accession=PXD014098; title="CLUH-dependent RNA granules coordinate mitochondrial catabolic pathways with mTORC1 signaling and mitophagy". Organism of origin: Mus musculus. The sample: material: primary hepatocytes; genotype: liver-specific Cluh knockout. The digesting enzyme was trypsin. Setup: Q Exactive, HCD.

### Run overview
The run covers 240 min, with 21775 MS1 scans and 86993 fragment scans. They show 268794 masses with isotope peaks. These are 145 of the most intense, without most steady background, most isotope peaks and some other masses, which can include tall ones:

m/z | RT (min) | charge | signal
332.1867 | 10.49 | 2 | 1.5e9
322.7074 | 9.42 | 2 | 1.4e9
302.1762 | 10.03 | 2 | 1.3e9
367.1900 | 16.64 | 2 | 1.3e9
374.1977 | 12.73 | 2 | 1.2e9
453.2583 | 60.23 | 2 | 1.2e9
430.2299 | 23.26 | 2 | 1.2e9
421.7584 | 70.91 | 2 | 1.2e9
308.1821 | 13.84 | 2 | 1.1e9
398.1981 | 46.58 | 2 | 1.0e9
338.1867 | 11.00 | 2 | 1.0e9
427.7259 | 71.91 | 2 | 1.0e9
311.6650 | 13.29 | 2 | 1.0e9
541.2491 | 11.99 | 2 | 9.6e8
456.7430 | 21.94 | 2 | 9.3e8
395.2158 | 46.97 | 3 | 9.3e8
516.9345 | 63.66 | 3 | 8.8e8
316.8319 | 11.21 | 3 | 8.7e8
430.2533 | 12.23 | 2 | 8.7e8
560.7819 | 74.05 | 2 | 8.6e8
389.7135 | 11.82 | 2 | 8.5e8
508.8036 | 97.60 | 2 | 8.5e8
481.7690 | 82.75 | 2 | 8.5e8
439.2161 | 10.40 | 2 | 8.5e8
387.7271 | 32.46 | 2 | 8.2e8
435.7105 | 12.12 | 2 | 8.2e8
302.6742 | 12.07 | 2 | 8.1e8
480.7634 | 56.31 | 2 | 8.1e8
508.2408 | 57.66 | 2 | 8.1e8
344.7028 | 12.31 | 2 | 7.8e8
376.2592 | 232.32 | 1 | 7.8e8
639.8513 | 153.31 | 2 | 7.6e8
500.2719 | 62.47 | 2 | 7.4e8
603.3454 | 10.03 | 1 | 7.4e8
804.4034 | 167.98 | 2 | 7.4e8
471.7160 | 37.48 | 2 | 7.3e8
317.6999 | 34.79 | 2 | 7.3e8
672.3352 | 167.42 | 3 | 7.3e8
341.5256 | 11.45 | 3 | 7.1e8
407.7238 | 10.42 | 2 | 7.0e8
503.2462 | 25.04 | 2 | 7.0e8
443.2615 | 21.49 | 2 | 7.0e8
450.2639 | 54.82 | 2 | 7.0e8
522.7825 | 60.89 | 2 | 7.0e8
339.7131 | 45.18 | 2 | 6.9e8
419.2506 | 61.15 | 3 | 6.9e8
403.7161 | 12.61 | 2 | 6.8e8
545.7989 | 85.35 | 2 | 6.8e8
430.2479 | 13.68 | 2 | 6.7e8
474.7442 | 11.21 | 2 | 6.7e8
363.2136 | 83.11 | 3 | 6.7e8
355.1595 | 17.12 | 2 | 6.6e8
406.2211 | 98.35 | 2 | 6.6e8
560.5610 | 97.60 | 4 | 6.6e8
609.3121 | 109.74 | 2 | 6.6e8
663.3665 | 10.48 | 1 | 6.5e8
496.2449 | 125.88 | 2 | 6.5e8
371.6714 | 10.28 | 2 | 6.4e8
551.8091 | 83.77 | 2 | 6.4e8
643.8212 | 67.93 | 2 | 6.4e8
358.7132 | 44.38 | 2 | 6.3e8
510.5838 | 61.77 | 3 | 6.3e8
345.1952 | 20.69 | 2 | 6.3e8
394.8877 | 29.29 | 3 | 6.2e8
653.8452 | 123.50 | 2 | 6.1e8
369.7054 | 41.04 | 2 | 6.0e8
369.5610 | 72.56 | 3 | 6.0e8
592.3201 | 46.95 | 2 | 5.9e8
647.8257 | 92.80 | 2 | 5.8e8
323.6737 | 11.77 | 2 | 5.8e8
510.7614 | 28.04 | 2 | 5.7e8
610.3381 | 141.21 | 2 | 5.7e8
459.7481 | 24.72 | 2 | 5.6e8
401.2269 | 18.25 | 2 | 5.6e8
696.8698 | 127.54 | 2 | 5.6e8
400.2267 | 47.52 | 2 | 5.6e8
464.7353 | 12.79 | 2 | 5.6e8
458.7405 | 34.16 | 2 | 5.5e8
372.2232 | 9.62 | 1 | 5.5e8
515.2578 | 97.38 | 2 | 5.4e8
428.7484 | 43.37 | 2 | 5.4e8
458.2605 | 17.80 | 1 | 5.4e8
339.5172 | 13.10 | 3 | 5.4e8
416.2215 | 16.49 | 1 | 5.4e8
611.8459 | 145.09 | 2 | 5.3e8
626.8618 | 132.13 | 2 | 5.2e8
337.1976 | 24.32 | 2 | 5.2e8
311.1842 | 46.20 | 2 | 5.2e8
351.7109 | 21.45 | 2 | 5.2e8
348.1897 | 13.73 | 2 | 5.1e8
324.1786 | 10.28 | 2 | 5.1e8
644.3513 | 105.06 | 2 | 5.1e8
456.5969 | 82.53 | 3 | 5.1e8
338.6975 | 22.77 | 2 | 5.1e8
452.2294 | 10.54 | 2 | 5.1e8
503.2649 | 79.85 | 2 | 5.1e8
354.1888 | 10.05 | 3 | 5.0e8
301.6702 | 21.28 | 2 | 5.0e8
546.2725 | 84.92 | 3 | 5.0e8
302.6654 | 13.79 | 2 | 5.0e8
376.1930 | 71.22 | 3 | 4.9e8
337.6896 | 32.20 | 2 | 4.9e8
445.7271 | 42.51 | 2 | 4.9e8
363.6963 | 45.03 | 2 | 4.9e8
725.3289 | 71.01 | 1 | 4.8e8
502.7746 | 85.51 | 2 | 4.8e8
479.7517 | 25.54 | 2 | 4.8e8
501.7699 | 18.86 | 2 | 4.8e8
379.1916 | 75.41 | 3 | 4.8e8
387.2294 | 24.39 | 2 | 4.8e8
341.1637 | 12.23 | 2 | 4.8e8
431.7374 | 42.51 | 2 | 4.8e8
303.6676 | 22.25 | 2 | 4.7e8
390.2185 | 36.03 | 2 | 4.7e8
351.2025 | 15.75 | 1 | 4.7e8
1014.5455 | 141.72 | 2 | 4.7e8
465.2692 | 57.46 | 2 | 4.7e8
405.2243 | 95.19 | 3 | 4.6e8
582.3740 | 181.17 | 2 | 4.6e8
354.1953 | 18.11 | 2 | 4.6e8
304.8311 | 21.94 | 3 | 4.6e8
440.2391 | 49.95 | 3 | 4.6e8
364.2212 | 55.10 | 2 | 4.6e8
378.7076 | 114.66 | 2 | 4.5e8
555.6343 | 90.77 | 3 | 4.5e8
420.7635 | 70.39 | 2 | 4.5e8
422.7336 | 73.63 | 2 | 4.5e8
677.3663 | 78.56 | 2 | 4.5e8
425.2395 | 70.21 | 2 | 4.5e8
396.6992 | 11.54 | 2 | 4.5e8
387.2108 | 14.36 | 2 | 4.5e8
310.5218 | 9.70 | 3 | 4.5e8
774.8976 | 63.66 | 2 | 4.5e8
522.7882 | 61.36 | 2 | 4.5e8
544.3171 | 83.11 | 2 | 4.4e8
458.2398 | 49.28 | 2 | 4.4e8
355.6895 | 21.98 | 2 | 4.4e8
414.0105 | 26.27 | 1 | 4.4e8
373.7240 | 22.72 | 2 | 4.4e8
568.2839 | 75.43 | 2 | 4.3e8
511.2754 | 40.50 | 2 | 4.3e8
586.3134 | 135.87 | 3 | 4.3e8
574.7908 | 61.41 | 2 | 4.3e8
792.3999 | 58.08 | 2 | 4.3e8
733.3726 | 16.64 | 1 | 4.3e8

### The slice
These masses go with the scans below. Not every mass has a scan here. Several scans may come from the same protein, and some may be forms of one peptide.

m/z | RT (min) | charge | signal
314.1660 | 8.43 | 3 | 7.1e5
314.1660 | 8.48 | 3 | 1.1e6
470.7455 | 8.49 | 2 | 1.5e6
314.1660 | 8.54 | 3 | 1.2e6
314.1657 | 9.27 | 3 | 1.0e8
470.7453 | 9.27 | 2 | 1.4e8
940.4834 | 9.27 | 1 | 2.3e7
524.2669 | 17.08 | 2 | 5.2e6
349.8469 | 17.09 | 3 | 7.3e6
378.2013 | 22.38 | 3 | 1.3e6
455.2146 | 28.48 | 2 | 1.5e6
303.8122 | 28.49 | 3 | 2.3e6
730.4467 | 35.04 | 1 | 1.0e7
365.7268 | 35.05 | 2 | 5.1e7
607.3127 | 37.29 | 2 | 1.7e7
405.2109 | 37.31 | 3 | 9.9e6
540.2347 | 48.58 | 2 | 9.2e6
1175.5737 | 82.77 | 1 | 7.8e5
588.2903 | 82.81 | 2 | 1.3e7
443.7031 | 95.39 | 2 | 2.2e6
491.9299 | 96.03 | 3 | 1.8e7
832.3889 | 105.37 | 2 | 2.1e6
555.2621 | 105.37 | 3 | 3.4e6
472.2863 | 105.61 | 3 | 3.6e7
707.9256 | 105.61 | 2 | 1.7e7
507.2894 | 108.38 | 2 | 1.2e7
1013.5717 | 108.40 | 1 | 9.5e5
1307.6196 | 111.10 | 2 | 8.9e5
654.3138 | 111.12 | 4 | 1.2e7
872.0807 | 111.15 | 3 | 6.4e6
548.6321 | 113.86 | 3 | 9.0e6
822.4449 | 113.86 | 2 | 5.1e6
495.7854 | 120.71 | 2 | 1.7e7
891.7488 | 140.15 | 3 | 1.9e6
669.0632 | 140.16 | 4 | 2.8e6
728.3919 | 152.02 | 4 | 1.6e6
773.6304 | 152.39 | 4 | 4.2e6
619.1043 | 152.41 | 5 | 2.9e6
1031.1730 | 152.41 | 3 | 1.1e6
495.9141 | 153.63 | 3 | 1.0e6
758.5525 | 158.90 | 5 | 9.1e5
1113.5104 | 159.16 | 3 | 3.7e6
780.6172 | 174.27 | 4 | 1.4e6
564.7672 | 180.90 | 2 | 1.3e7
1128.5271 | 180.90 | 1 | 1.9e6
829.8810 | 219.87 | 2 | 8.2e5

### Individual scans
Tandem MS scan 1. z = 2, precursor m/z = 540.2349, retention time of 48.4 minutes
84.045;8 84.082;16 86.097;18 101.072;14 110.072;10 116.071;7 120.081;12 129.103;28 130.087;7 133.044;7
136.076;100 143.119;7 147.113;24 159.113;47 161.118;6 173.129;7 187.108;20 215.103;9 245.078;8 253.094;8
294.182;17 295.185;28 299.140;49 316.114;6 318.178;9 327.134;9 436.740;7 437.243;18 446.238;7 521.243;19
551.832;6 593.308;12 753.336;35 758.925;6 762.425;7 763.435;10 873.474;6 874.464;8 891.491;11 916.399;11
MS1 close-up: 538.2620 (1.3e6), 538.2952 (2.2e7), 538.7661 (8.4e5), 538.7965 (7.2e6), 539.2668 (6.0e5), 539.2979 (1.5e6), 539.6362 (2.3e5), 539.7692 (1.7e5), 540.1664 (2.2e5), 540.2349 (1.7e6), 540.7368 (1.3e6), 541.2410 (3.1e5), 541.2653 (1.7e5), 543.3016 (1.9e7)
Interpretation: YYC(+57.02)FQGNK (high, 99%)
Source protein: Hemopexin (Hpx, Q91X72)
Explained peaks: 84.045 imm. Q-NH3; 84.082 imm. K-NH3; 101.072 imm. Q; 120.081 imm. F; 129.103 y1-H2O; 130.087 y1-NH3; 133.044 imm. C(cam); 136.076 imm. Y; 147.113 y1; 299.140 a2; 318.178 y3; 327.134 b2; 446.238 y4; 593.308 y5; 753.336 y6; 916.399 y7

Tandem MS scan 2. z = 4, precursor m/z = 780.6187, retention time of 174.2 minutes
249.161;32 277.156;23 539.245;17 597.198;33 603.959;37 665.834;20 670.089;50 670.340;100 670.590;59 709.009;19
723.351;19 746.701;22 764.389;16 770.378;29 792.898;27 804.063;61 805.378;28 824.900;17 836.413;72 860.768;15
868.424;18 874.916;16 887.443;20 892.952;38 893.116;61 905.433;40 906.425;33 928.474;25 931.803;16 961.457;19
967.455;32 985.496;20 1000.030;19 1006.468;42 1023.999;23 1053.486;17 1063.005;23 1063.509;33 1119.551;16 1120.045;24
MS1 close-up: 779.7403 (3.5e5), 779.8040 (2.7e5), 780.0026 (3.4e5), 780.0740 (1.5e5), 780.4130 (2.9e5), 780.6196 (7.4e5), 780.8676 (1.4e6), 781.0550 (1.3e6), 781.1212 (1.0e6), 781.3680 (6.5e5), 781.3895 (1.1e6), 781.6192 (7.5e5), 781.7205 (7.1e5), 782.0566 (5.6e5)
Interpretation: C(+39.99)SPDPGLTALLSDHRGATYAFTGSHYWR (very low, 35%)
Source protein: Hemopexin (Hpx, Q91X72), if the peptide is right
Explained peaks: 597.198 b6; 603.959 y15³⁺; 709.009 y18³⁺; 746.701 y19³⁺; 770.378 y20³⁺; 804.063 y21³⁺; 805.378 y6; 860.768 y23³⁺; 893.116 y24³⁺; 905.433 y15²⁺; 906.425 y7; 1006.468 y17²⁺; 1053.486 y8; 1063.005 y18²⁺; 1063.509 y18²⁺ isotope; 1119.551 y19²⁺; 1120.045 y19²⁺ isotope

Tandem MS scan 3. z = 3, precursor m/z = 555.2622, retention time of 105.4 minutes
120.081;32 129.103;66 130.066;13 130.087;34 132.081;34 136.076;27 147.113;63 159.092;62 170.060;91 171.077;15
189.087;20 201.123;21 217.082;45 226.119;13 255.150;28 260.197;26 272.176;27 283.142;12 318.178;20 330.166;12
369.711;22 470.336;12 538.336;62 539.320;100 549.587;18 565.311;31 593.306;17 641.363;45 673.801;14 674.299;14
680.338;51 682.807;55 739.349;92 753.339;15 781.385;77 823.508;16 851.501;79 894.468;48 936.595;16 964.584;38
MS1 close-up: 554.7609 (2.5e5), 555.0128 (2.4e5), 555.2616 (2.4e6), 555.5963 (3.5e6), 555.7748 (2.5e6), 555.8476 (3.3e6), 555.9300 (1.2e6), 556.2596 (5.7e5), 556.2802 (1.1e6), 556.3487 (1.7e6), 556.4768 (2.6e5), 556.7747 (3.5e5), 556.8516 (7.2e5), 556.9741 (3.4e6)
Relative to scan 1, the neutral mass is about 584.31 Da heavier. The peaks in common include that scan's y1, y3, y5 and y6.
Interpretation: WLERYYC(+57.02)FQGNK (high, 99%)
Source protein: Hemopexin (Hpx, Q91X72)
Explained peaks: 120.081 imm. F; 129.103 y1-H2O; 130.087 y1-NH3; 136.076 imm. Y; 147.113 y1; 159.092 imm. W; 272.176 a2; 318.178 y3; 549.587 prec-NH3³⁺; 593.306 y5; 673.801 b9²⁺; 674.299 y10-NH3²⁺; 682.807 y10²⁺; 739.349 y11²⁺; 753.339 y6
Likely interfering peptide: TDLTDYLNR (2+), giving 217.082 b2; 330.166 b3; 565.311 y4; 680.338 y5; 781.385 y6; 894.468 y7

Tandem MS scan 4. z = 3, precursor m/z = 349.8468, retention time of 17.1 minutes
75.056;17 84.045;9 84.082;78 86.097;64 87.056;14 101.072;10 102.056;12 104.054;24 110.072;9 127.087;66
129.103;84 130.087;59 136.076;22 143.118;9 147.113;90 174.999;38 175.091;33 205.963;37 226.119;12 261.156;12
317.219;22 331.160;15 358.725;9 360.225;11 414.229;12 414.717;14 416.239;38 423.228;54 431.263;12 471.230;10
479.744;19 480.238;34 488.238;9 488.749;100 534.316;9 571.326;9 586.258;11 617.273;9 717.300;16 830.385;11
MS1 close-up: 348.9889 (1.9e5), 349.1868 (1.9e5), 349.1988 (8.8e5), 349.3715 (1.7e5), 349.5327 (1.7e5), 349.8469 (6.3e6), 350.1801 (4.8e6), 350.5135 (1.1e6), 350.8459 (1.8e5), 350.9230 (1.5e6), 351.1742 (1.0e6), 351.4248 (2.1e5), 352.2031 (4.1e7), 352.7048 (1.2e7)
Interpretation: AMREENGLK (high, 99%)
Source protein: Glutamine synthetase (Glul, P15105)
Explained peaks: 84.045 imm. E-H2O; 84.082 imm. K-NH3; 86.097 imm. L/I; 87.056 imm. N; 102.056 imm. E; 104.054 imm. M; 129.103 y1-H2O; 130.087 y1-NH3; 147.113 y1; 175.091 a2; 317.219 y3; 414.717 y7-NH3²⁺; 423.228 y7²⁺; 431.263 y4; 479.744 y8-H2O²⁺; 480.238 y8-NH3²⁺; 488.749 y8²⁺; 617.273 b5

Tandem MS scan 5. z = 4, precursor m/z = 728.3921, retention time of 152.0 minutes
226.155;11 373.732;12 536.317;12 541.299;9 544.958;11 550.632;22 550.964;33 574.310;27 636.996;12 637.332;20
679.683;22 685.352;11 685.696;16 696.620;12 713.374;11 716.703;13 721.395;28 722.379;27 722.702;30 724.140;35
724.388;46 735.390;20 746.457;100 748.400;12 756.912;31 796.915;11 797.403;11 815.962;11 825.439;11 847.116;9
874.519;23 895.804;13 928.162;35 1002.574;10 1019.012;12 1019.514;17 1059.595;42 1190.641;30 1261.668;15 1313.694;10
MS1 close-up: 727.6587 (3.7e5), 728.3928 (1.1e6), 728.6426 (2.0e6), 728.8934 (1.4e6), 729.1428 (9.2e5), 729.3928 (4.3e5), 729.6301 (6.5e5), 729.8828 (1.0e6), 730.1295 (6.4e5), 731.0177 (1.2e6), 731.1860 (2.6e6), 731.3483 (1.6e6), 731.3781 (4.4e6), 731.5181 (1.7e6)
Interpretation: KPFTEVIRANIGDAHAMGQQPITFLR (fairly high, 90%)
Source protein: Alanine aminotransferase 2 (Gpt2, Q8BGT5)
Explained peaks: 226.155 b2; 373.732 y6²⁺; 536.317 y4; 550.632 b15³⁺; 550.964 b15³⁺ isotope; 574.310 b16³⁺; 636.996 b18³⁺; 637.332 b18³⁺ isotope; 679.683 b19³⁺; 685.352 b6-NH3; 721.395 b13²⁺; 724.140 prec-NH3⁴⁺; 724.388 prec-NH3⁴⁺ isotope; 735.390 y13²⁺; 746.457 y6; 748.400 b14-NH3²⁺; 756.912 b14²⁺; 825.439 b15²⁺; 874.519 y7; 895.804 y24³⁺; 928.162 y25³⁺; 1002.574 y8; 1019.012 b19²⁺; 1019.514 b19²⁺ isotope; 1059.595 y9; 1190.641 y10; 1261.668 y11

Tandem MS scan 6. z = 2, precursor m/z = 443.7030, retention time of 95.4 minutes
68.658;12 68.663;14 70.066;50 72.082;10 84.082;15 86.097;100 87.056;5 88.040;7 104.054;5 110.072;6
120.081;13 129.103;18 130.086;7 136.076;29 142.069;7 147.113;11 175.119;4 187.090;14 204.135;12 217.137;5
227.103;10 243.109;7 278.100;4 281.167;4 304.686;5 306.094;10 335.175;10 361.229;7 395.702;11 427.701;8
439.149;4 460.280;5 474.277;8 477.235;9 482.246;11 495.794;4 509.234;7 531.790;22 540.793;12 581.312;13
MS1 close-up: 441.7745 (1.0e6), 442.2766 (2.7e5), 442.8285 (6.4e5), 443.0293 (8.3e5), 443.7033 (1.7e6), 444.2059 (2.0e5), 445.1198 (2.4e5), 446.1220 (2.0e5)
Interpretation: no peptide assigned

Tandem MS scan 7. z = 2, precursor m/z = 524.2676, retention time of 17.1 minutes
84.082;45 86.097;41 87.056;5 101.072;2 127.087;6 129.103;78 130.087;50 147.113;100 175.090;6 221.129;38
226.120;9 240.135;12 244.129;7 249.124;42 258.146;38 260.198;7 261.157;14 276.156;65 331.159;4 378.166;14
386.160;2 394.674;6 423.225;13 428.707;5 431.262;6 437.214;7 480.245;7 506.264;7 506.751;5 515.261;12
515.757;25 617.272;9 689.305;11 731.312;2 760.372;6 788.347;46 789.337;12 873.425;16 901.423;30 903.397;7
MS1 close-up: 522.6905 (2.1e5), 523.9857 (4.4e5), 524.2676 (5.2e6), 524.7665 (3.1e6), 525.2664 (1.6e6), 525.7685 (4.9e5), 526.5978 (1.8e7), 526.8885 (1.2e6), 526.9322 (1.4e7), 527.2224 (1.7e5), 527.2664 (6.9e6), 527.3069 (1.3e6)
The same neutral mass as scan 4, in a different charge state and at about the same time. The peaks in common include that scan's b5, y1, y4 and y7²⁺.
Interpretation: AMREENGLK (high, 99%)
Source protein: Glutamine synthetase (Glul, P15105)
Explained peaks: 84.082 imm. K-NH3; 86.097 imm. L/I; 87.056 imm. N; 129.103 y1-H2O; 130.087 y1-NH3; 147.113 y1; 175.090 a2; 260.198 y2; 386.160 b7-NH3²⁺; 394.674 b7²⁺; 423.225 y7²⁺; 431.262 y4; 515.261 prec-H2O²⁺; 515.757 prec-NH3²⁺; 617.272 b5; 731.312 b6; 873.425 a8; 901.423 b8

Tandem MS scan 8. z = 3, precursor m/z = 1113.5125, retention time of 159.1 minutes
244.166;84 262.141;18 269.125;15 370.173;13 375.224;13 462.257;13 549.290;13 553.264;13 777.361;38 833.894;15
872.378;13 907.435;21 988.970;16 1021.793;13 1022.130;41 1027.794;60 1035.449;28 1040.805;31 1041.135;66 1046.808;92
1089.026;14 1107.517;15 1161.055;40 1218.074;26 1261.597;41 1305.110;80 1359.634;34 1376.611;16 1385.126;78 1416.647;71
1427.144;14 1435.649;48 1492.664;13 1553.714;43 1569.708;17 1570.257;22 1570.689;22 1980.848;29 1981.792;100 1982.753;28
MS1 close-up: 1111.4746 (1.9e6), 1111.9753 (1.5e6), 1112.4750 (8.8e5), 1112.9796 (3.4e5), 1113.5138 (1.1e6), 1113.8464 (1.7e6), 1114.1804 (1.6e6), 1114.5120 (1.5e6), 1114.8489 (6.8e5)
Interpretation: SLGPNTC(+57.02)SSNGSSLYFIHGPNLYC(+57.02)YSSIDK (high, 99%)
Source protein: Hemopexin (Hpx, Q91X72)
Explained peaks: 262.141 y2; 269.125 internal GPN; 370.173 internal GPNT; 375.224 y3; 462.257 y4; 549.290 y5; 553.264 b6-NH3; 777.361 y13²⁺; 833.894 y14²⁺; 872.378 y7; 907.435 y15²⁺; 988.970 y16²⁺; 1027.794 y27³⁺; 1035.449 y8; 1046.808 y28³⁺; 1089.026 y18²⁺; 1107.517 prec-H2O³⁺; 1161.055 y20²⁺; 1218.074 y21²⁺; 1261.597 y22²⁺; 1305.110 y23²⁺; 1359.634 y11; 1376.611 y24-NH3²⁺; 1385.126 y24²⁺; 1416.647 y12; 1427.144 y25-NH3²⁺; 1435.649 y25²⁺; 1492.664 y26²⁺; 1553.714 y13; 1569.708 y28²⁺

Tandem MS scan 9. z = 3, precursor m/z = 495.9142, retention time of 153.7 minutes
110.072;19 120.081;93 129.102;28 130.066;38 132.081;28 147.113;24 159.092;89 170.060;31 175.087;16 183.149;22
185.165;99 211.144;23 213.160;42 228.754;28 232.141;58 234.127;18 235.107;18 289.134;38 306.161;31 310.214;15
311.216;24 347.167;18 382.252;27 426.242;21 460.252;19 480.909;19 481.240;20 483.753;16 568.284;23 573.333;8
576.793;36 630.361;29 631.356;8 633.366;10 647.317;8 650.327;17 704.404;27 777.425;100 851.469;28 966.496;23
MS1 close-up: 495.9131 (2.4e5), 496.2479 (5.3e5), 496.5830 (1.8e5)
Interpretation: WFWDFATRTQK (high, 99%)
Source protein: Hemopexin (Hpx, Q91X72)
Explained peaks: 120.081 imm. F; 129.102 y1-H2O; 147.113 y1; 159.092 imm. W; 306.161 a2; 426.242 y7²⁺; 483.753 y8²⁺; 568.284 y9-NH3²⁺; 576.793 y9²⁺; 633.366 y5; 650.327 y10²⁺; 704.404 y6; 851.469 y7; 966.496 y8

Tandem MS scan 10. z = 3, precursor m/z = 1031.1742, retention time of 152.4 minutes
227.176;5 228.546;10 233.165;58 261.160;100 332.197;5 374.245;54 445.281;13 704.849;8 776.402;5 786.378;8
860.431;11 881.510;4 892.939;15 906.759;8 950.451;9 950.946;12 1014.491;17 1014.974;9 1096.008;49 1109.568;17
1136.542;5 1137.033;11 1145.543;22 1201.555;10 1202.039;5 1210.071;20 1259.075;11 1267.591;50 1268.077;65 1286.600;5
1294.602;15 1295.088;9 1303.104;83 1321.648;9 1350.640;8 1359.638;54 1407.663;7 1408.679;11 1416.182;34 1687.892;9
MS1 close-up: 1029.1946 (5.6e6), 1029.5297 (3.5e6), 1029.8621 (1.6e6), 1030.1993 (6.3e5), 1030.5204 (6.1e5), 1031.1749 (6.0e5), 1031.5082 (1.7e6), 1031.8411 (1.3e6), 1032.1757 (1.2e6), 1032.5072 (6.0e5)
Interpretation: LFLLADEVYQDNVYSPDC(+57.02)RFHSFKK (high, 99%)
Source protein: Alanine aminotransferase 2 (Gpt2, Q8BGT5)
Explained peaks: 227.176 internal LL; 233.165 a2; 261.160 b2; 374.245 b3; 445.281 internal FLLA; 704.849 y11²⁺; 776.402 y6-NH3; 786.378 y12²⁺; 892.939 y14²⁺; 906.759 y22³⁺; 950.451 y15²⁺; 950.946 y15²⁺ isotope; 1014.491 y16²⁺; 1096.008 y17²⁺; 1109.568 y8; 1136.542 y18-H2O²⁺; 1137.033 y18-NH3²⁺; 1145.543 y18²⁺; 1201.555 y19-NH3²⁺; 1210.071 y19²⁺; 1259.075 y20-NH3²⁺; 1267.591 y20²⁺; 1294.602 y21-NH3²⁺; 1303.104 y21²⁺; 1321.648 y10; 1350.640 y22-H2O²⁺; 1359.638 y22²⁺; 1407.663 y23-NH3²⁺; 1408.679 y11; 1416.182 y23²⁺

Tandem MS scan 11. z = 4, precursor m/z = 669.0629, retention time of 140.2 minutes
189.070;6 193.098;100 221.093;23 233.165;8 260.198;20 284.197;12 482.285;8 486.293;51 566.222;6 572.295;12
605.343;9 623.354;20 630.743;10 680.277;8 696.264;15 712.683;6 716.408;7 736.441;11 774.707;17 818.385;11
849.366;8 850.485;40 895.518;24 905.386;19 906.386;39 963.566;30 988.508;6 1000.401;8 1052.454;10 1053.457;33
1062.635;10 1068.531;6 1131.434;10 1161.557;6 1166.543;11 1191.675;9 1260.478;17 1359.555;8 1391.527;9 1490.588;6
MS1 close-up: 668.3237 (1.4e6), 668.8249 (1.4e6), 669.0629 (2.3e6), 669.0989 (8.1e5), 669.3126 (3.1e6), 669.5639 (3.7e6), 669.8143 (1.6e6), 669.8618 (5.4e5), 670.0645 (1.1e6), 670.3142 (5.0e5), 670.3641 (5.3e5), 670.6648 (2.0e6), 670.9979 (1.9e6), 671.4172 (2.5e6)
Interpretation: GYMGEC(+57.02)GYRGGYMEVINLHPEIK (high, 99%)
Source protein: Alanine aminotransferase 2 (Gpt2, Q8BGT5)
Explained peaks: 189.070 internal MG; 193.098 a2; 221.093 b2; 260.198 y2; 482.285 y8²⁺; 486.293 y4; 566.222 b10²⁺; 605.343 y5-H2O; 623.354 y5; 712.683 y18³⁺; 736.441 y6; 774.707 y20³⁺; 818.385 y21³⁺; 850.485 y7; 963.566 y8; 988.508 y17²⁺; 1062.635 y9; 1068.531 y18²⁺; 1131.434 b10; 1161.557 y20²⁺; 1191.675 y10

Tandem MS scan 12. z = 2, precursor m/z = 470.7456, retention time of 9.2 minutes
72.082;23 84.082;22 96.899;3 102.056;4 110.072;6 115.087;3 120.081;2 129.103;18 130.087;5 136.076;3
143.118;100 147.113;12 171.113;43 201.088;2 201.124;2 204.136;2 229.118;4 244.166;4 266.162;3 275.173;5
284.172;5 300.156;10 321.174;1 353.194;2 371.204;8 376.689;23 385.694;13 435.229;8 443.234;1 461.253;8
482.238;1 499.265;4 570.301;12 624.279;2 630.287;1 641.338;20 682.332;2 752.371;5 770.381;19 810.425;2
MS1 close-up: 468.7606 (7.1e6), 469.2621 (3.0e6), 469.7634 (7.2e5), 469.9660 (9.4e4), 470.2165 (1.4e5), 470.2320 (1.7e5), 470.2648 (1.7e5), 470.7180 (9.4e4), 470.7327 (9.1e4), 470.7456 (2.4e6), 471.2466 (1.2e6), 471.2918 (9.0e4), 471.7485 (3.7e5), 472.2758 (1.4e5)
Interpretation: AVEAAQSHK (high, 99%)
Source protein: Alanine aminotransferase 2 (Gpt2, Q8BGT5)
Explained peaks: 72.082 imm. V; 84.082 imm. K-NH3; 102.056 imm. E; 110.072 imm. H; 129.103 y1-H2O; 130.087 y1-NH3; 143.118 a2; 147.113 y1; 171.113 b2; 201.088 internal EA; 201.124 internal VE-CO; 229.118 internal VE; 266.162 y2-H2O; 284.172 y2; 300.156 b3; 321.174 y6²⁺; 353.194 y3-H2O; 371.204 y3; 376.689 y7-H2O²⁺; 385.694 y7²⁺; 435.229 y8²⁺; 482.238 y4-NH3; 499.265 y4; 570.301 y5; 641.338 y6; 752.371 y7-H2O; 770.381 y7

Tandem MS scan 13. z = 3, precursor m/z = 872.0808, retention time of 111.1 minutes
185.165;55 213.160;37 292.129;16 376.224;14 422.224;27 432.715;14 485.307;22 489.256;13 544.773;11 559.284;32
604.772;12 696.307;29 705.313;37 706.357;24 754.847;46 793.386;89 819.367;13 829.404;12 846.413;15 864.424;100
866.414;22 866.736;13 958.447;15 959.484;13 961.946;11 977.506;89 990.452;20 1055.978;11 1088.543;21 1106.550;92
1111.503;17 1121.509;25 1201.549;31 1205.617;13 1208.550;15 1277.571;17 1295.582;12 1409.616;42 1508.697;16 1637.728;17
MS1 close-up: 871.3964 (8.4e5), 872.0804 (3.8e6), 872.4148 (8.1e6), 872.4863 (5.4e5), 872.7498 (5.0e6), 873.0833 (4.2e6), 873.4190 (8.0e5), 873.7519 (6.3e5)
Interpretation: VLYQMGHEYSSNVELASFHSTSK (high, 99%)
Source protein: Alanine aminotransferase 2 (Gpt2, Q8BGT5)
Explained peaks: 185.165 a2; 213.160 b2; 292.129 internal YQ; 376.224 b3; 422.224 y4; 432.715 y8²⁺; 489.256 y9²⁺; 544.773 y10-H2O²⁺; 559.284 y5; 604.772 b10²⁺; 696.307 b12-H2O²⁺; 705.313 b12²⁺; 706.357 y6; 754.847 b13²⁺; 793.386 y7; 819.367 b14²⁺; 829.404 b7; 846.413 y8-H2O; 864.424 y8; 958.447 b8; 961.946 y17²⁺; 977.506 y9; 990.452 y18²⁺; 1055.978 y19²⁺; 1088.543 y10-H2O; 1106.550 y10; 1111.503 y20-NH3²⁺; 1121.509 b9; 1201.549 y21²⁺; 1205.617 y11; 1208.550 b10; 1277.571 b11-H2O; 1295.582 b11; 1409.616 b12; 1508.697 b13; 1637.728 b14

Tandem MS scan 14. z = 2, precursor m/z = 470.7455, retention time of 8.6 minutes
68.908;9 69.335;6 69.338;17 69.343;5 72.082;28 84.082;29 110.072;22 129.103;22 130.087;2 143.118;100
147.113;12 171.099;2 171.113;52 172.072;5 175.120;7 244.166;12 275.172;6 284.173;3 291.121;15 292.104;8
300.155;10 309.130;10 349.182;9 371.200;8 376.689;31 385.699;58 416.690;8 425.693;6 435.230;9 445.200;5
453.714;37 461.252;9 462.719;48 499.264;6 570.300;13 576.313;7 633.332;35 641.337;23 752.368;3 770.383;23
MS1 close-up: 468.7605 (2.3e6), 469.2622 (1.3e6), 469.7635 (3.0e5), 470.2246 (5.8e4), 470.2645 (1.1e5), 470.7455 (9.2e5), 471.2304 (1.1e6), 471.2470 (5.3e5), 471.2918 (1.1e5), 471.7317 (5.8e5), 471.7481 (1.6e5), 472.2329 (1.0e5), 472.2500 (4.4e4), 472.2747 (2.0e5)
The same precursor as scan 12. The peaks in common include that scan's y2, y3, y4, y5, y6, y7, y7²⁺ and y8²⁺.
Interpretation: AVEAAQSHK (high, 99%)
Source protein: Alanine aminotransferase 2 (Gpt2, Q8BGT5)
Explained peaks: 72.082 imm. V; 84.082 imm. K-NH3; 110.072 imm. H; 129.103 y1-H2O; 130.087 y1-NH3; 143.118 a2; 147.113 y1; 171.113 b2; 284.173 y2; 300.155 b3; 371.200 y3; 376.689 y7-H2O²⁺; 385.699 y7²⁺; 435.230 y8²⁺; 499.264 y4; 570.300 y5; 641.337 y6; 752.368 y7-H2O; 770.383 y7
Likely interfering peptide: GNHGNISSR (2+), giving 172.072 b2; 175.120 y1; 309.130 b3; 349.182 y3; 576.313 y5; 633.332 y6

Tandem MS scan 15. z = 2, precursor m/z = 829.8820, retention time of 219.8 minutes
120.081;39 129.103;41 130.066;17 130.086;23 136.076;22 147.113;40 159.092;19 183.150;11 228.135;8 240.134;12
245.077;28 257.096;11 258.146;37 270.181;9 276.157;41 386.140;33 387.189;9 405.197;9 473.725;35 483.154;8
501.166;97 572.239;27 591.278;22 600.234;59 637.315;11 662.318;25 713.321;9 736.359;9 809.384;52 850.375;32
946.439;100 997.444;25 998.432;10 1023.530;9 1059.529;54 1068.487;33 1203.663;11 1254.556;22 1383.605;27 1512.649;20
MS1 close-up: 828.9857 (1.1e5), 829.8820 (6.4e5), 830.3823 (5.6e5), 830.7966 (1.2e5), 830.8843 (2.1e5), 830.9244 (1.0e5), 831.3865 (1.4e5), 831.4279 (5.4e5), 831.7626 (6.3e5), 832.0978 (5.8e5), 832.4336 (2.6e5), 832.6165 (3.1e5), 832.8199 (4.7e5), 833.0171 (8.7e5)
Interpretation: C(+39.99)IEDVIHFAWEEK (medium, 75%)
Source protein: Alanine aminotransferase 2 (Gpt2, Q8BGT5), if the peptide is right
Explained peaks: 120.081 imm. F; 129.103 y1-H2O; 130.086 y1-NH3; 147.113 y1; 159.092 imm. W; 245.077 internal ED; 257.096 b2; 258.146 y2-H2O; 276.157 y2; 386.140 b3; 387.189 y3-H2O; 405.197 y3; 473.725 y7²⁺; 483.154 b4-H2O; 501.166 b4; 572.239 a5; 591.278 y4; 600.234 b5; 637.315 y10²⁺; 662.318 y5; 713.321 b6; 809.384 y6; 850.375 b7; 946.439 y7; 997.444 b8; 1059.529 y8; 1068.487 b9; 1254.556 b10; 1383.605 b11; 1512.649 b12

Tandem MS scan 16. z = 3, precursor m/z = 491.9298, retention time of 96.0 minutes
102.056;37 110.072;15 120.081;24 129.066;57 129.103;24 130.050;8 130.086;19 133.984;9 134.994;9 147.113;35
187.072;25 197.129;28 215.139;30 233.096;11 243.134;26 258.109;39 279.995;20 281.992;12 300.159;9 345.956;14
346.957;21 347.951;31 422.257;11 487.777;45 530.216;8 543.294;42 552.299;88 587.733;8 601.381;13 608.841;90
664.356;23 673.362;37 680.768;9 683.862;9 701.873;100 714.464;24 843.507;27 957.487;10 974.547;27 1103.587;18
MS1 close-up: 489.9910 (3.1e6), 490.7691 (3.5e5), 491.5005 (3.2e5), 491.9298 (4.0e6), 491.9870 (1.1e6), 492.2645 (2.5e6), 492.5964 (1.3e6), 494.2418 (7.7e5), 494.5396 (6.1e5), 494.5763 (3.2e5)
Interpretation: AGEIEMELQRGIK (high, 99%)
Source protein: Alanine aminotransferase 2 (Gpt2, Q8BGT5)
Explained peaks: 102.056 imm. E; 129.066 b2; 129.103 y1-H2O; 130.086 y1-NH3; 147.113 y1; 187.072 internal GE; 215.139 internal EI-CO; 243.134 internal EI; 258.109 b3; 300.159 internal GEI; 422.257 y7²⁺; 487.777 y8²⁺; 543.294 y9-H2O²⁺; 552.299 y9²⁺; 601.381 y5; 608.841 y10²⁺; 664.356 y11-H2O²⁺; 673.362 y11²⁺; 701.873 y12²⁺; 714.464 y6; 843.507 y7; 974.547 y8; 1103.587 y9

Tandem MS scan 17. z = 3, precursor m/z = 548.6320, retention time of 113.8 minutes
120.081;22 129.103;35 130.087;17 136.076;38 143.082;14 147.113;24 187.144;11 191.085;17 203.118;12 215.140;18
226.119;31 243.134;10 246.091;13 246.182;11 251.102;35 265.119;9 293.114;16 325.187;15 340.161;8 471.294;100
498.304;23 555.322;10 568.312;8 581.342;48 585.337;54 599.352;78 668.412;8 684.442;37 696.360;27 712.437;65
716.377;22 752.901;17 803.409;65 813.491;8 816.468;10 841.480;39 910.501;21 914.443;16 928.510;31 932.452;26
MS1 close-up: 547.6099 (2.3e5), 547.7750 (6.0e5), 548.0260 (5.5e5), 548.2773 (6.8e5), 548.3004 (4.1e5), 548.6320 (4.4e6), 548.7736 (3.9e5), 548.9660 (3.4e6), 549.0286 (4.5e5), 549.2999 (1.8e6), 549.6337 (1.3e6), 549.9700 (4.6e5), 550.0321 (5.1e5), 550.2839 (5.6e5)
Interpretation: DRILTLESMNPQVK (high, 99%)
Source protein: Alanine aminotransferase 2 (Gpt2, Q8BGT5)
Explained peaks: 129.103 y1-H2O; 130.087 y1-NH3; 147.113 y1; 187.144 internal LT-CO; 215.140 internal LT; 226.119 internal PQ; 243.134 internal LE; 246.091 internal MN; 246.182 y2; 325.187 internal PQV; 340.161 internal NPQ; 471.294 y4; 498.304 b4; 568.312 y5-NH3; 581.342 b5-H2O; 585.337 y5; 599.352 b5; 684.442 a6; 712.437 b6; 716.377 y6; 803.409 y7; 841.480 b7; 910.501 b8-H2O; 914.443 y8-H2O; 928.510 b8; 932.452 y8

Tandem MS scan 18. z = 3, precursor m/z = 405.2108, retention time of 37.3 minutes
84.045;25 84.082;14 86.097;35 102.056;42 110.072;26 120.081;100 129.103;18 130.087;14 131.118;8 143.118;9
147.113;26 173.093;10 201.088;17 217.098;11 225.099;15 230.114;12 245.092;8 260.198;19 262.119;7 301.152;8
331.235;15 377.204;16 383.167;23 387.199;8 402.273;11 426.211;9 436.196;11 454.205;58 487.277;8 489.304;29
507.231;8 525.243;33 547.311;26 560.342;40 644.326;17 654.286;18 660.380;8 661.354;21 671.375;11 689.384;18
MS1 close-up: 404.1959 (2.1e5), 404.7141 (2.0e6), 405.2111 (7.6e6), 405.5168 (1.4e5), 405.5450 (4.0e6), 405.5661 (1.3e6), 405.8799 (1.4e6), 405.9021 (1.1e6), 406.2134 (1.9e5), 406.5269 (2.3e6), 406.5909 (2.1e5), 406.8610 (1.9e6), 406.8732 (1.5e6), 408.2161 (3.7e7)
Interpretation: HSSAAAEASAALK (high, 99%)
Source protein: Alanine aminotransferase 2 (Gpt2, Q8BGT5)
Explained peaks: 84.045 imm. E-H2O; 84.082 imm. K-NH3; 86.097 imm. L/I; 102.056 imm. E; 110.072 imm. H; 129.103 y1-H2O; 130.087 y1-NH3; 147.113 y1; 173.093 internal AE-CO; 201.088 internal AE; 225.099 b2; 230.114 internal SAA; 260.198 y2; 301.152 internal SAAA; 331.235 y3; 383.167 b4; 402.273 y4; 426.211 a5; 436.196 b5-H2O; 454.205 b5; 489.304 y5; 507.231 b6-H2O; 525.243 b6; 560.342 y6; 654.286 b7; 671.375 y7-H2O; 689.384 y7

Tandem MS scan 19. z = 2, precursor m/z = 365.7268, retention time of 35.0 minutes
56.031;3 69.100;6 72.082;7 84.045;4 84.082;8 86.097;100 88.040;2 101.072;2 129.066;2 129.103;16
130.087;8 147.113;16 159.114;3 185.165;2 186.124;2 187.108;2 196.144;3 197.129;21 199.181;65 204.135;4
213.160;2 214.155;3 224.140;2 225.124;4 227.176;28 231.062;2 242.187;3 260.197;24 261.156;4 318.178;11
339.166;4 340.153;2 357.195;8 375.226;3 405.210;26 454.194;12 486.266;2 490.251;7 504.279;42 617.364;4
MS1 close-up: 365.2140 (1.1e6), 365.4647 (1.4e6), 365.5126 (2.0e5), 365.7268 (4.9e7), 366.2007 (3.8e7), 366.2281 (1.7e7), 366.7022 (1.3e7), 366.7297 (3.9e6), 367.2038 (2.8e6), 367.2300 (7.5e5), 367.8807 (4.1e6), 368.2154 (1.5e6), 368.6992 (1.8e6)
Interpretation: LLVSGGGK (high, 99%)
Source protein: Alanine aminotransferase 2 (Gpt2, Q8BGT5)
Explained peaks: 72.082 imm. V; 84.082 imm. K-NH3; 86.097 imm. L/I; 129.103 y1-H2O; 130.087 y1-NH3; 147.113 y1; 185.165 internal LV-CO; 186.124 y2-H2O; 187.108 y2-NH3; 199.181 a2; 204.135 y2; 213.160 internal LV; 227.176 b2; 261.156 y3; 318.178 y4; 405.210 y5; 486.266 y6-H2O; 504.279 y6; 617.364 y7

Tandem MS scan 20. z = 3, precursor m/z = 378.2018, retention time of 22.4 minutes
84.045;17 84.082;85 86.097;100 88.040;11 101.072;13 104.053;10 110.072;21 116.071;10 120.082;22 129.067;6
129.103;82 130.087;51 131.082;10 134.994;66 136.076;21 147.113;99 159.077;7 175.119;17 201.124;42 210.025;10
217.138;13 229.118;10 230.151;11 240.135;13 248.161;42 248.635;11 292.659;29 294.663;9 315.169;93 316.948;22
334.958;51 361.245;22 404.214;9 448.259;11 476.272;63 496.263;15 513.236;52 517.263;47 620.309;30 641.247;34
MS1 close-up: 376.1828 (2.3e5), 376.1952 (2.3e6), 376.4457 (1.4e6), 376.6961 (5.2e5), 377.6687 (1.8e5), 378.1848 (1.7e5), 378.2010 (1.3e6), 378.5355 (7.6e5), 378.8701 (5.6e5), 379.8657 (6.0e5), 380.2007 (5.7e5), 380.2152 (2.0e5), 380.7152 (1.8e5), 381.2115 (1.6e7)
Interpretation: no peptide assigned

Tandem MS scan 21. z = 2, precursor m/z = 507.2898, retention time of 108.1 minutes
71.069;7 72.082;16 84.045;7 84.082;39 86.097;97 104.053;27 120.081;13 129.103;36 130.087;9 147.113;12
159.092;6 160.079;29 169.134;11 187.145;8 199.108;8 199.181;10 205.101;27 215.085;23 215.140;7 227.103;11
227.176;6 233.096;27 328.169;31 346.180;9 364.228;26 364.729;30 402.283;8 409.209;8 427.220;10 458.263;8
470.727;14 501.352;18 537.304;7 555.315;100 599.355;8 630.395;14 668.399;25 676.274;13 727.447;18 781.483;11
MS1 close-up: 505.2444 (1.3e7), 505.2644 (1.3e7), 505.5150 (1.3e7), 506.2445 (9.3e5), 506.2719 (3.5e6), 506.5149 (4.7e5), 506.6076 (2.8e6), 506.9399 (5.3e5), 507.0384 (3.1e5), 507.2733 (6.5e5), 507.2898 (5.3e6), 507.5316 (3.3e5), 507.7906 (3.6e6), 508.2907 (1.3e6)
Interpretation: MTILPPVDK (high, 99%)
Source protein: Alanine aminotransferase 2 (Gpt2, Q8BGT5)
Explained peaks: 72.082 imm. V; 84.082 imm. K-NH3; 86.097 imm. L/I; 104.053 imm. M; 129.103 y1-H2O; 130.087 y1-NH3; 147.113 y1; 187.145 internal TI-CO; 199.181 internal IL-CO; 205.101 a2; 215.085 b2-H2O; 215.140 internal TI; 227.176 internal IL; 233.096 b2; 328.169 b3-H2O; 346.180 b3; 409.209 internal PPVD; 458.263 y4; 537.304 y5-H2O; 555.315 y5; 668.399 y6; 781.483 y7
Likely interfering peptide: KMWDDLPEVVRK (3+), giving 402.283 y3; 501.352 y4; 630.395 y5; 676.274 b5; 727.447 y6

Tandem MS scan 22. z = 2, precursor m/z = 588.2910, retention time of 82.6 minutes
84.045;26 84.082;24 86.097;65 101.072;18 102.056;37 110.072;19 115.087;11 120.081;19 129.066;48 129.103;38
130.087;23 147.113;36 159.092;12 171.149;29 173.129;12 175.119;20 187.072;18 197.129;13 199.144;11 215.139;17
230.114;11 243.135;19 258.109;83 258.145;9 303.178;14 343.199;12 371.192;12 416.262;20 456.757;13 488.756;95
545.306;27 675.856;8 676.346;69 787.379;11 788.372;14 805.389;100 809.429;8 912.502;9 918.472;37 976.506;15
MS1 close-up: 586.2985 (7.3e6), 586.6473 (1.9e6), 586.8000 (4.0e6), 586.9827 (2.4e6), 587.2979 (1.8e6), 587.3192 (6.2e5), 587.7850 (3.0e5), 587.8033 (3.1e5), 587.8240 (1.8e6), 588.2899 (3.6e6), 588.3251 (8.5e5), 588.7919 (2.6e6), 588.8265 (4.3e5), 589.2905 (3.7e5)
Against scan 16, this peptide measures about 298.20 Da lighter. The peaks in common include scan 16's b2 and b3. Shifted by that mass: scan 16's y5 to 303.178 (y2 here), y6 to 416.262 (y3 here), y7 to 545.306 (y4 here), y8 to 676.346 (y5 here), y9 to 805.389 (y6 here).
Interpretation: AGEIEMELQR (high, 99%)
Source protein: Alanine aminotransferase 2 (Gpt2, Q8BGT5)
Explained peaks: 84.045 imm. E-H2O; 86.097 imm. L/I; 101.072 a2; 102.056 imm. E; 129.066 b2; 175.119 y1; 187.072 internal GE; 215.139 internal EI-CO; 230.114 a3; 243.135 internal EI; 258.109 b3; 303.178 y2; 343.199 a4; 371.192 b4; 416.262 y3; 545.306 y4; 676.346 y5; 787.379 y6-H2O; 805.389 y6; 918.472 y7

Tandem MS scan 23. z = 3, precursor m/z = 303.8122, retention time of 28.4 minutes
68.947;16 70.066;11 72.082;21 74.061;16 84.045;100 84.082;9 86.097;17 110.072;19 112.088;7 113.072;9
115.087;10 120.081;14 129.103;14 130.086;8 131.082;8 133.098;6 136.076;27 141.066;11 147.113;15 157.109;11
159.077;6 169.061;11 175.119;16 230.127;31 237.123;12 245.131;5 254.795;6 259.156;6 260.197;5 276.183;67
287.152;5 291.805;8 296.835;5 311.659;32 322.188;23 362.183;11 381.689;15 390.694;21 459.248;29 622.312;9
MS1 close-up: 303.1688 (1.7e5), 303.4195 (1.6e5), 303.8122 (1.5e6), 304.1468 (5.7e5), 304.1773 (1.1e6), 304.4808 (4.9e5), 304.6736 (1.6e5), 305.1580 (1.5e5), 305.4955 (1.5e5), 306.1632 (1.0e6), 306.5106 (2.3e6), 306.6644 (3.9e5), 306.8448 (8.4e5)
Interpretation: EGTYHFR (high, 99%)
Source protein: Alanine aminotransferase 2 (Gpt2, Q8BGT5) (or a close relative)
Explained peaks: 74.061 imm. T; 84.045 imm. E-H2O; 110.072 imm. H; 112.088 imm. R-NH3; 120.081 imm. F; 136.076 imm. Y; 157.109 y1-H2O; 159.077 a2; 169.061 b2-H2O; 175.119 y1; 230.127 y3²⁺; 311.659 y4²⁺; 322.188 y2; 362.183 y5²⁺; 381.689 y6-H2O²⁺; 390.694 y6²⁺; 459.248 y3; 622.312 y4

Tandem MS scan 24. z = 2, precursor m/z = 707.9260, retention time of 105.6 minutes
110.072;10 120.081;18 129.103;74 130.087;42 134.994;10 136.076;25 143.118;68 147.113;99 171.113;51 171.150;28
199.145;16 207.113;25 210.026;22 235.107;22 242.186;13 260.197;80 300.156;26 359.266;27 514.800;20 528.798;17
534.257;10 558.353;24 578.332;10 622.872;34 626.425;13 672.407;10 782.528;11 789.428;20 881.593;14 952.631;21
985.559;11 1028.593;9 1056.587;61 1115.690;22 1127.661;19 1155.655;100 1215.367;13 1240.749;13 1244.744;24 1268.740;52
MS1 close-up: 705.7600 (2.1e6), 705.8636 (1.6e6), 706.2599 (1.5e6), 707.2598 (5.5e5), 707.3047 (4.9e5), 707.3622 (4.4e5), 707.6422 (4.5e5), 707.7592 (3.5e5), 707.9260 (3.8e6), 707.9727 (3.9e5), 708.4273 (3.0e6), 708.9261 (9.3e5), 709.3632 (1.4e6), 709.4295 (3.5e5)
Interpretation: AVEYAVRGPIVLK (high, 99%)
Source protein: Alanine aminotransferase 2 (Gpt2, Q8BGT5)
Explained peaks: 129.103 y1-H2O; 130.087 y1-NH3; 136.076 imm. Y; 143.118 a2; 147.113 y1; 171.113 b2; 207.113 internal YA-CO; 235.107 internal YA; 242.186 y2-H2O; 260.197 y2; 300.156 b3; 359.266 y3; 528.798 b10²⁺; 534.257 b5; 558.353 y10²⁺; 578.332 b11²⁺; 622.872 y11²⁺; 626.425 y6; 672.407 y12²⁺; 782.528 y7; 789.428 b7; 881.593 y8; 952.631 y9; 1028.593 a10; 1056.587 b10; 1115.690 y10; 1127.661 a11; 1155.655 b11; 1240.749 a12; 1244.744 y11; 1268.740 b12

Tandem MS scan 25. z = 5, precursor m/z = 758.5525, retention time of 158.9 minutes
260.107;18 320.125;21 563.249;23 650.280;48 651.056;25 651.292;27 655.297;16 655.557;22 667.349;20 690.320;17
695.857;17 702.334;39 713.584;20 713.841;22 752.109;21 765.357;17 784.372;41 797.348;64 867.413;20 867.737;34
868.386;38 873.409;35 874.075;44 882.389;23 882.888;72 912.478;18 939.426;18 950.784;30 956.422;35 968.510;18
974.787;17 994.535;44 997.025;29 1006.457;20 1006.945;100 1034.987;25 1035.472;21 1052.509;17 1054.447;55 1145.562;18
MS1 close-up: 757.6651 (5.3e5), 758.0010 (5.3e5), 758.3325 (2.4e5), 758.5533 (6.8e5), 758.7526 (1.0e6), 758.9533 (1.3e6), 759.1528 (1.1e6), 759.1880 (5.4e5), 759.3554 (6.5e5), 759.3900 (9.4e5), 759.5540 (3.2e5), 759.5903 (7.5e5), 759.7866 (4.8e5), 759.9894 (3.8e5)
Interpretation: LDSSRDGWHSWPIAHHWPQGPSTVDAAFSWDDK (fairly high, 90%)
Source protein: Hemopexin (Hpx, Q91X72)
Explained peaks: 563.249 y4; 650.280 y5; 655.297 b11-H2O²⁺; 690.320 b17³⁺; 765.357 b19³⁺; 784.372 b20³⁺; 797.348 y6; 868.386 y7; 873.409 b15²⁺; 939.426 y8; 950.784 b25³⁺; 1034.987 b17²⁺; 1054.447 y9

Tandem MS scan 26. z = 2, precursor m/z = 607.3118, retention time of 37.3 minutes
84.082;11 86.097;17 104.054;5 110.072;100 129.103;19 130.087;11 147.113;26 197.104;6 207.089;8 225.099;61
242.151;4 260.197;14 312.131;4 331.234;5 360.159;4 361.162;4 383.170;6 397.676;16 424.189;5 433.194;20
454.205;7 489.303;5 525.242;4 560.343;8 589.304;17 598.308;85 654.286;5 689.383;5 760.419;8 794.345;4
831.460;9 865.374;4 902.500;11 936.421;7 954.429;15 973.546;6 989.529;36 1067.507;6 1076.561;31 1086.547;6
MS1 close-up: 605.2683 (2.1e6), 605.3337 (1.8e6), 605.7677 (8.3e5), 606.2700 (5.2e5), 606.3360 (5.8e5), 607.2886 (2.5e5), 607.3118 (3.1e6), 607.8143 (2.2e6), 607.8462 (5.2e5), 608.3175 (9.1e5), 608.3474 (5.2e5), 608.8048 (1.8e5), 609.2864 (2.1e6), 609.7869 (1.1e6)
Same neutral mass as scan 18, at another charge and at about the same time. Recurring here: that scan's b6, b7, y1, y2, y3, y5, y6 and y7.
Interpretation: HSSAAAEASAALK (high, 99%)
Source protein: Alanine aminotransferase 2 (Gpt2, Q8BGT5)
Explained peaks: 84.082 imm. K-NH3; 86.097 imm. L/I; 110.072 imm. H; 129.103 y1-H2O; 130.087 y1-NH3; 147.113 y1; 197.104 a2; 207.089 b2-H2O; 225.099 b2; 260.197 y2; 312.131 b3; 331.234 y3; 383.170 b4; 397.676 b9-H2O²⁺; 433.194 b10-H2O²⁺; 454.205 b5; 489.303 y5; 525.242 b6; 560.343 y6; 598.308 prec-H2O²⁺; 654.286 b7; 689.383 y7; 760.419 y8; 794.345 b9-H2O; 831.460 y9; 865.374 b10-H2O; 902.500 y10; 936.421 b11-H2O; 954.429 b11; 989.529 y11; 1067.507 b12; 1076.561 y12

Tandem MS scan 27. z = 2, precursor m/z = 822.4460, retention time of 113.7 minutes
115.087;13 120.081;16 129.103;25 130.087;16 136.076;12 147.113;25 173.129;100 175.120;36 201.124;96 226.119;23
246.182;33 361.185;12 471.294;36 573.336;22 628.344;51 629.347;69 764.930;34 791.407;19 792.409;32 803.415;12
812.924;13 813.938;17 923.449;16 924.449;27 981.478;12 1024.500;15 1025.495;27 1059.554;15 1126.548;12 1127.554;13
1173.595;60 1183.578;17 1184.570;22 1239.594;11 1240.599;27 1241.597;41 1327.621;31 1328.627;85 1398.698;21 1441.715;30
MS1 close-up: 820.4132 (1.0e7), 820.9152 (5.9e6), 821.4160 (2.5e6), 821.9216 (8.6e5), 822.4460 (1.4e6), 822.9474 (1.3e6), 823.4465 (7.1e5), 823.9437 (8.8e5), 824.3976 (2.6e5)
The same neutral mass as scan 17, at another charge and at about the same time. The peaks in common include scan 17's y1, y2, y4 and y7.
Interpretation: DRILTLESMNPQVK (fairly high, 90%)
Source protein: Alanine aminotransferase 2 (Gpt2, Q8BGT5)
Explained peaks: 129.103 y1-H2O; 130.087 y1-NH3; 147.113 y1; 246.182 y2; 471.294 y4; 764.930 y13²⁺; 803.415 y7; 813.938 prec-NH3²⁺; 1059.554 b9; 1173.595 b10; 1398.698 b12

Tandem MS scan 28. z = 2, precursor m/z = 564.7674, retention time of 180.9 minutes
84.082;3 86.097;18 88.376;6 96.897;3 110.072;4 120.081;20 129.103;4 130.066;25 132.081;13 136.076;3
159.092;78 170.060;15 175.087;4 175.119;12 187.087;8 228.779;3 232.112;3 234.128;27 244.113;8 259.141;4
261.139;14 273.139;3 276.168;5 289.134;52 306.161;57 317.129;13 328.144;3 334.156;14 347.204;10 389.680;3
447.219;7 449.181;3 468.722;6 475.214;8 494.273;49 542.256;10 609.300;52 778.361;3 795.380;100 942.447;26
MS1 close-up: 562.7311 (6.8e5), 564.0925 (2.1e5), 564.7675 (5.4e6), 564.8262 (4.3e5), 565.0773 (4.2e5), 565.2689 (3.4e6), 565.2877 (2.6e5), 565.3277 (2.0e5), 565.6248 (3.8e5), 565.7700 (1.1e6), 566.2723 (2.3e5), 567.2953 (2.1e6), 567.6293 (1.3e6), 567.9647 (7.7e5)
Relative to scan 9, this peptide measures about 357.20 Da lighter. Moved by the same mass: scan 9's y5 to 276.168 (y2 here), y6 to 347.204 (y3 here), y7 to 494.273 (y4 here), y8 to 609.300 (y5 here).
Interpretation: WFWDFATR (high, 99%)
Source protein: Hemopexin (Hpx, Q91X72)
Explained peaks: 120.081 imm. F; 159.092 imm. W; 175.119 y1; 259.141 y2-NH3; 276.168 y2; 306.161 a2; 334.156 b2; 347.204 y3; 389.680 y6-NH3²⁺; 449.181 internal FWD; 494.273 y4; 609.300 y5; 795.380 y6; 942.447 y7

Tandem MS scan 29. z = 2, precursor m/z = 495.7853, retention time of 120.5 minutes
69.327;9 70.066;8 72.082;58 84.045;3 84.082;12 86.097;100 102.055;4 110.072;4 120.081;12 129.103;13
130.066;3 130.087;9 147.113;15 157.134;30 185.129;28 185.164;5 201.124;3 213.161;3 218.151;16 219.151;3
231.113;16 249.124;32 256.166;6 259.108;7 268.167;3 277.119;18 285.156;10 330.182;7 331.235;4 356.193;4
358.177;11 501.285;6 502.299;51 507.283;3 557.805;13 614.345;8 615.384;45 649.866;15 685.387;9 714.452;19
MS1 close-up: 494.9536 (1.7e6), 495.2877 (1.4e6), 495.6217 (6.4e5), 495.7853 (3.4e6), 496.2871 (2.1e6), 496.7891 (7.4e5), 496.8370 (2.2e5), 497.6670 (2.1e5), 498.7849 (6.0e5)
Interpretation: EFVLGNLAK (high, 99%)
Source protein: Alanine aminotransferase 2 (Gpt2, Q8BGT5)
Explained peaks: 72.082 imm. V; 84.045 imm. E-H2O; 84.082 imm. K-NH3; 86.097 imm. L/I; 102.055 a1; 120.081 imm. F; 129.103 y1-H2O; 130.087 y1-NH3; 147.113 y1; 157.134 internal LA-CO; 185.129 internal LA; 185.164 internal VL-CO; 201.124 y2-NH3; 213.161 internal VL; 218.151 y2; 219.151 y2 isotope; 249.124 a2; 259.108 b2-H2O; 277.119 b2; 285.156 internal LGN; 331.235 y3; 356.193 internal GNLA; 358.177 b3-H2O; 502.299 y5; 615.384 y6; 714.452 y7

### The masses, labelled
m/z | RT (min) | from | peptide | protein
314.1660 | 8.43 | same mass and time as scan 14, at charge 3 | AVEAAQSHK | Gpt2
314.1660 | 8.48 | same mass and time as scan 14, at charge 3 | AVEAAQSHK | Gpt2
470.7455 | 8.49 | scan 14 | AVEAAQSHK | Gpt2
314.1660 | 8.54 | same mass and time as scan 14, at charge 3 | AVEAAQSHK | Gpt2
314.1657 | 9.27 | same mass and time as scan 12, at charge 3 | AVEAAQSHK | Gpt2
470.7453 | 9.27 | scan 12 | AVEAAQSHK | Gpt2
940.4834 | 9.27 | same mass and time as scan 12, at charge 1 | AVEAAQSHK | Gpt2
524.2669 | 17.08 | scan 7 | AMREENGLK | Glul
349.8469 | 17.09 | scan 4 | AMREENGLK | Glul
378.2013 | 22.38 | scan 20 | unlabelled | -
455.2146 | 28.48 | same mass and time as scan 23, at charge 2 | EGTYHFR | Gpt2 (or a close relative)
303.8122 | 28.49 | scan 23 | EGTYHFR | Gpt2 (or a close relative)
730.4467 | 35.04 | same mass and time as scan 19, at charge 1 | LLVSGGGK | Gpt2
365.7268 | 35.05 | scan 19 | LLVSGGGK | Gpt2
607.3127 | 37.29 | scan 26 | HSSAAAEASAALK | Gpt2
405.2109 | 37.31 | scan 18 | HSSAAAEASAALK | Gpt2
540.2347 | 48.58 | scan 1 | YYC(+57.02)FQGNK | Hpx
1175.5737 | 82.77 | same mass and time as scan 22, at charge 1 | AGEIEMELQR | Gpt2
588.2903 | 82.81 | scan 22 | AGEIEMELQR | Gpt2
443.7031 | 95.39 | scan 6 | unlabelled | -
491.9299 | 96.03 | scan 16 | AGEIEMELQRGIK | Gpt2
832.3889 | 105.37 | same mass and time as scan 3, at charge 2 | WLERYYC(+57.02)FQGNK | Hpx
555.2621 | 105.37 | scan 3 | WLERYYC(+57.02)FQGNK | Hpx
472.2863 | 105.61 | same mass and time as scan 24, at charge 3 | AVEYAVRGPIVLK | Gpt2
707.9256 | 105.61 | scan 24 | AVEYAVRGPIVLK | Gpt2
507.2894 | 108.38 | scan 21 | MTILPPVDK | Gpt2
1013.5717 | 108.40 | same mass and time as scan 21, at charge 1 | MTILPPVDK | Gpt2
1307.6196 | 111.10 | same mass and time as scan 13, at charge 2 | VLYQMGHEYSSNVELASFHSTSK | Gpt2
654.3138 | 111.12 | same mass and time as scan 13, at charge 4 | VLYQMGHEYSSNVELASFHSTSK | Gpt2
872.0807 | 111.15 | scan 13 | VLYQMGHEYSSNVELASFHSTSK | Gpt2
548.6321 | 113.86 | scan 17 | DRILTLESMNPQVK | Gpt2
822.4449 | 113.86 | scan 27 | DRILTLESMNPQVK | Gpt2
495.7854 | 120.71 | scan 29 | EFVLGNLAK | Gpt2
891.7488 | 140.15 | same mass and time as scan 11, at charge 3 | GYMGEC(+57.02)GYRGGYMEVINLHPEIK | Gpt2
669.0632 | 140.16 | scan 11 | GYMGEC(+57.02)GYRGGYMEVINLHPEIK | Gpt2
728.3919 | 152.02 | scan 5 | KPFTEVIRANIGDAHAMGQQPITFLR | Gpt2
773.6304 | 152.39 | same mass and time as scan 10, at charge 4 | LFLLADEVYQDNVYSPDC(+57.02)RFHSFKK | Gpt2
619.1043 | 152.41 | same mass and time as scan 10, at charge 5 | LFLLADEVYQDNVYSPDC(+57.02)RFHSFKK | Gpt2
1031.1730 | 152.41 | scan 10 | LFLLADEVYQDNVYSPDC(+57.02)RFHSFKK | Gpt2
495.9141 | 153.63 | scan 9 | WFWDFATRTQK | Hpx
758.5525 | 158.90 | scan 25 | LDSSRDGWHSWPIAHHWPQGPSTVDAAFSWDDK | Hpx
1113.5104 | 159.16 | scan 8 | SLGPNTC(+57.02)SSNGSSLYFIHGPNLYC(+57.02)YSSIDK | Hpx
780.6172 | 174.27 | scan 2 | C(+39.99)SPDPGLTALLSDHRGATYAFTGSHYWR (only a guess) | Hpx, if the peptide is right
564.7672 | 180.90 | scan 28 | WFWDFATR | Hpx
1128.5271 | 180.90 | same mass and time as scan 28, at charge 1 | WFWDFATR | Hpx
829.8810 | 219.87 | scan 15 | C(+39.99)IEDVIHFAWEEK (uncertain) | Gpt2, if the peptide is right

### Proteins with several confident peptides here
- Scans 1, 3, 8, 9, 25 and 28: 6 peptides of Hemopexin (Hpx, Q91X72). These scans cover residues 167-177, 193-204, 283-315 and 410-439 of its 460 residues. Scan 2 may belong here too.
- Scans 5, 10, 11, 12, 13, 14, 16, 17, 18, 19, 21, 22, 23, 24, 26, 27 and 29: 14 peptides of Alanine aminotransferase 2 (Gpt2, Q8BGT5). These scans cover residues 24-36, 45-110, 196-203, 293-363, 406-414, 450-458 and 487-502 of its 522 residues. 1 of the peptides could also come from a close relative. Scan 15 may belong here too.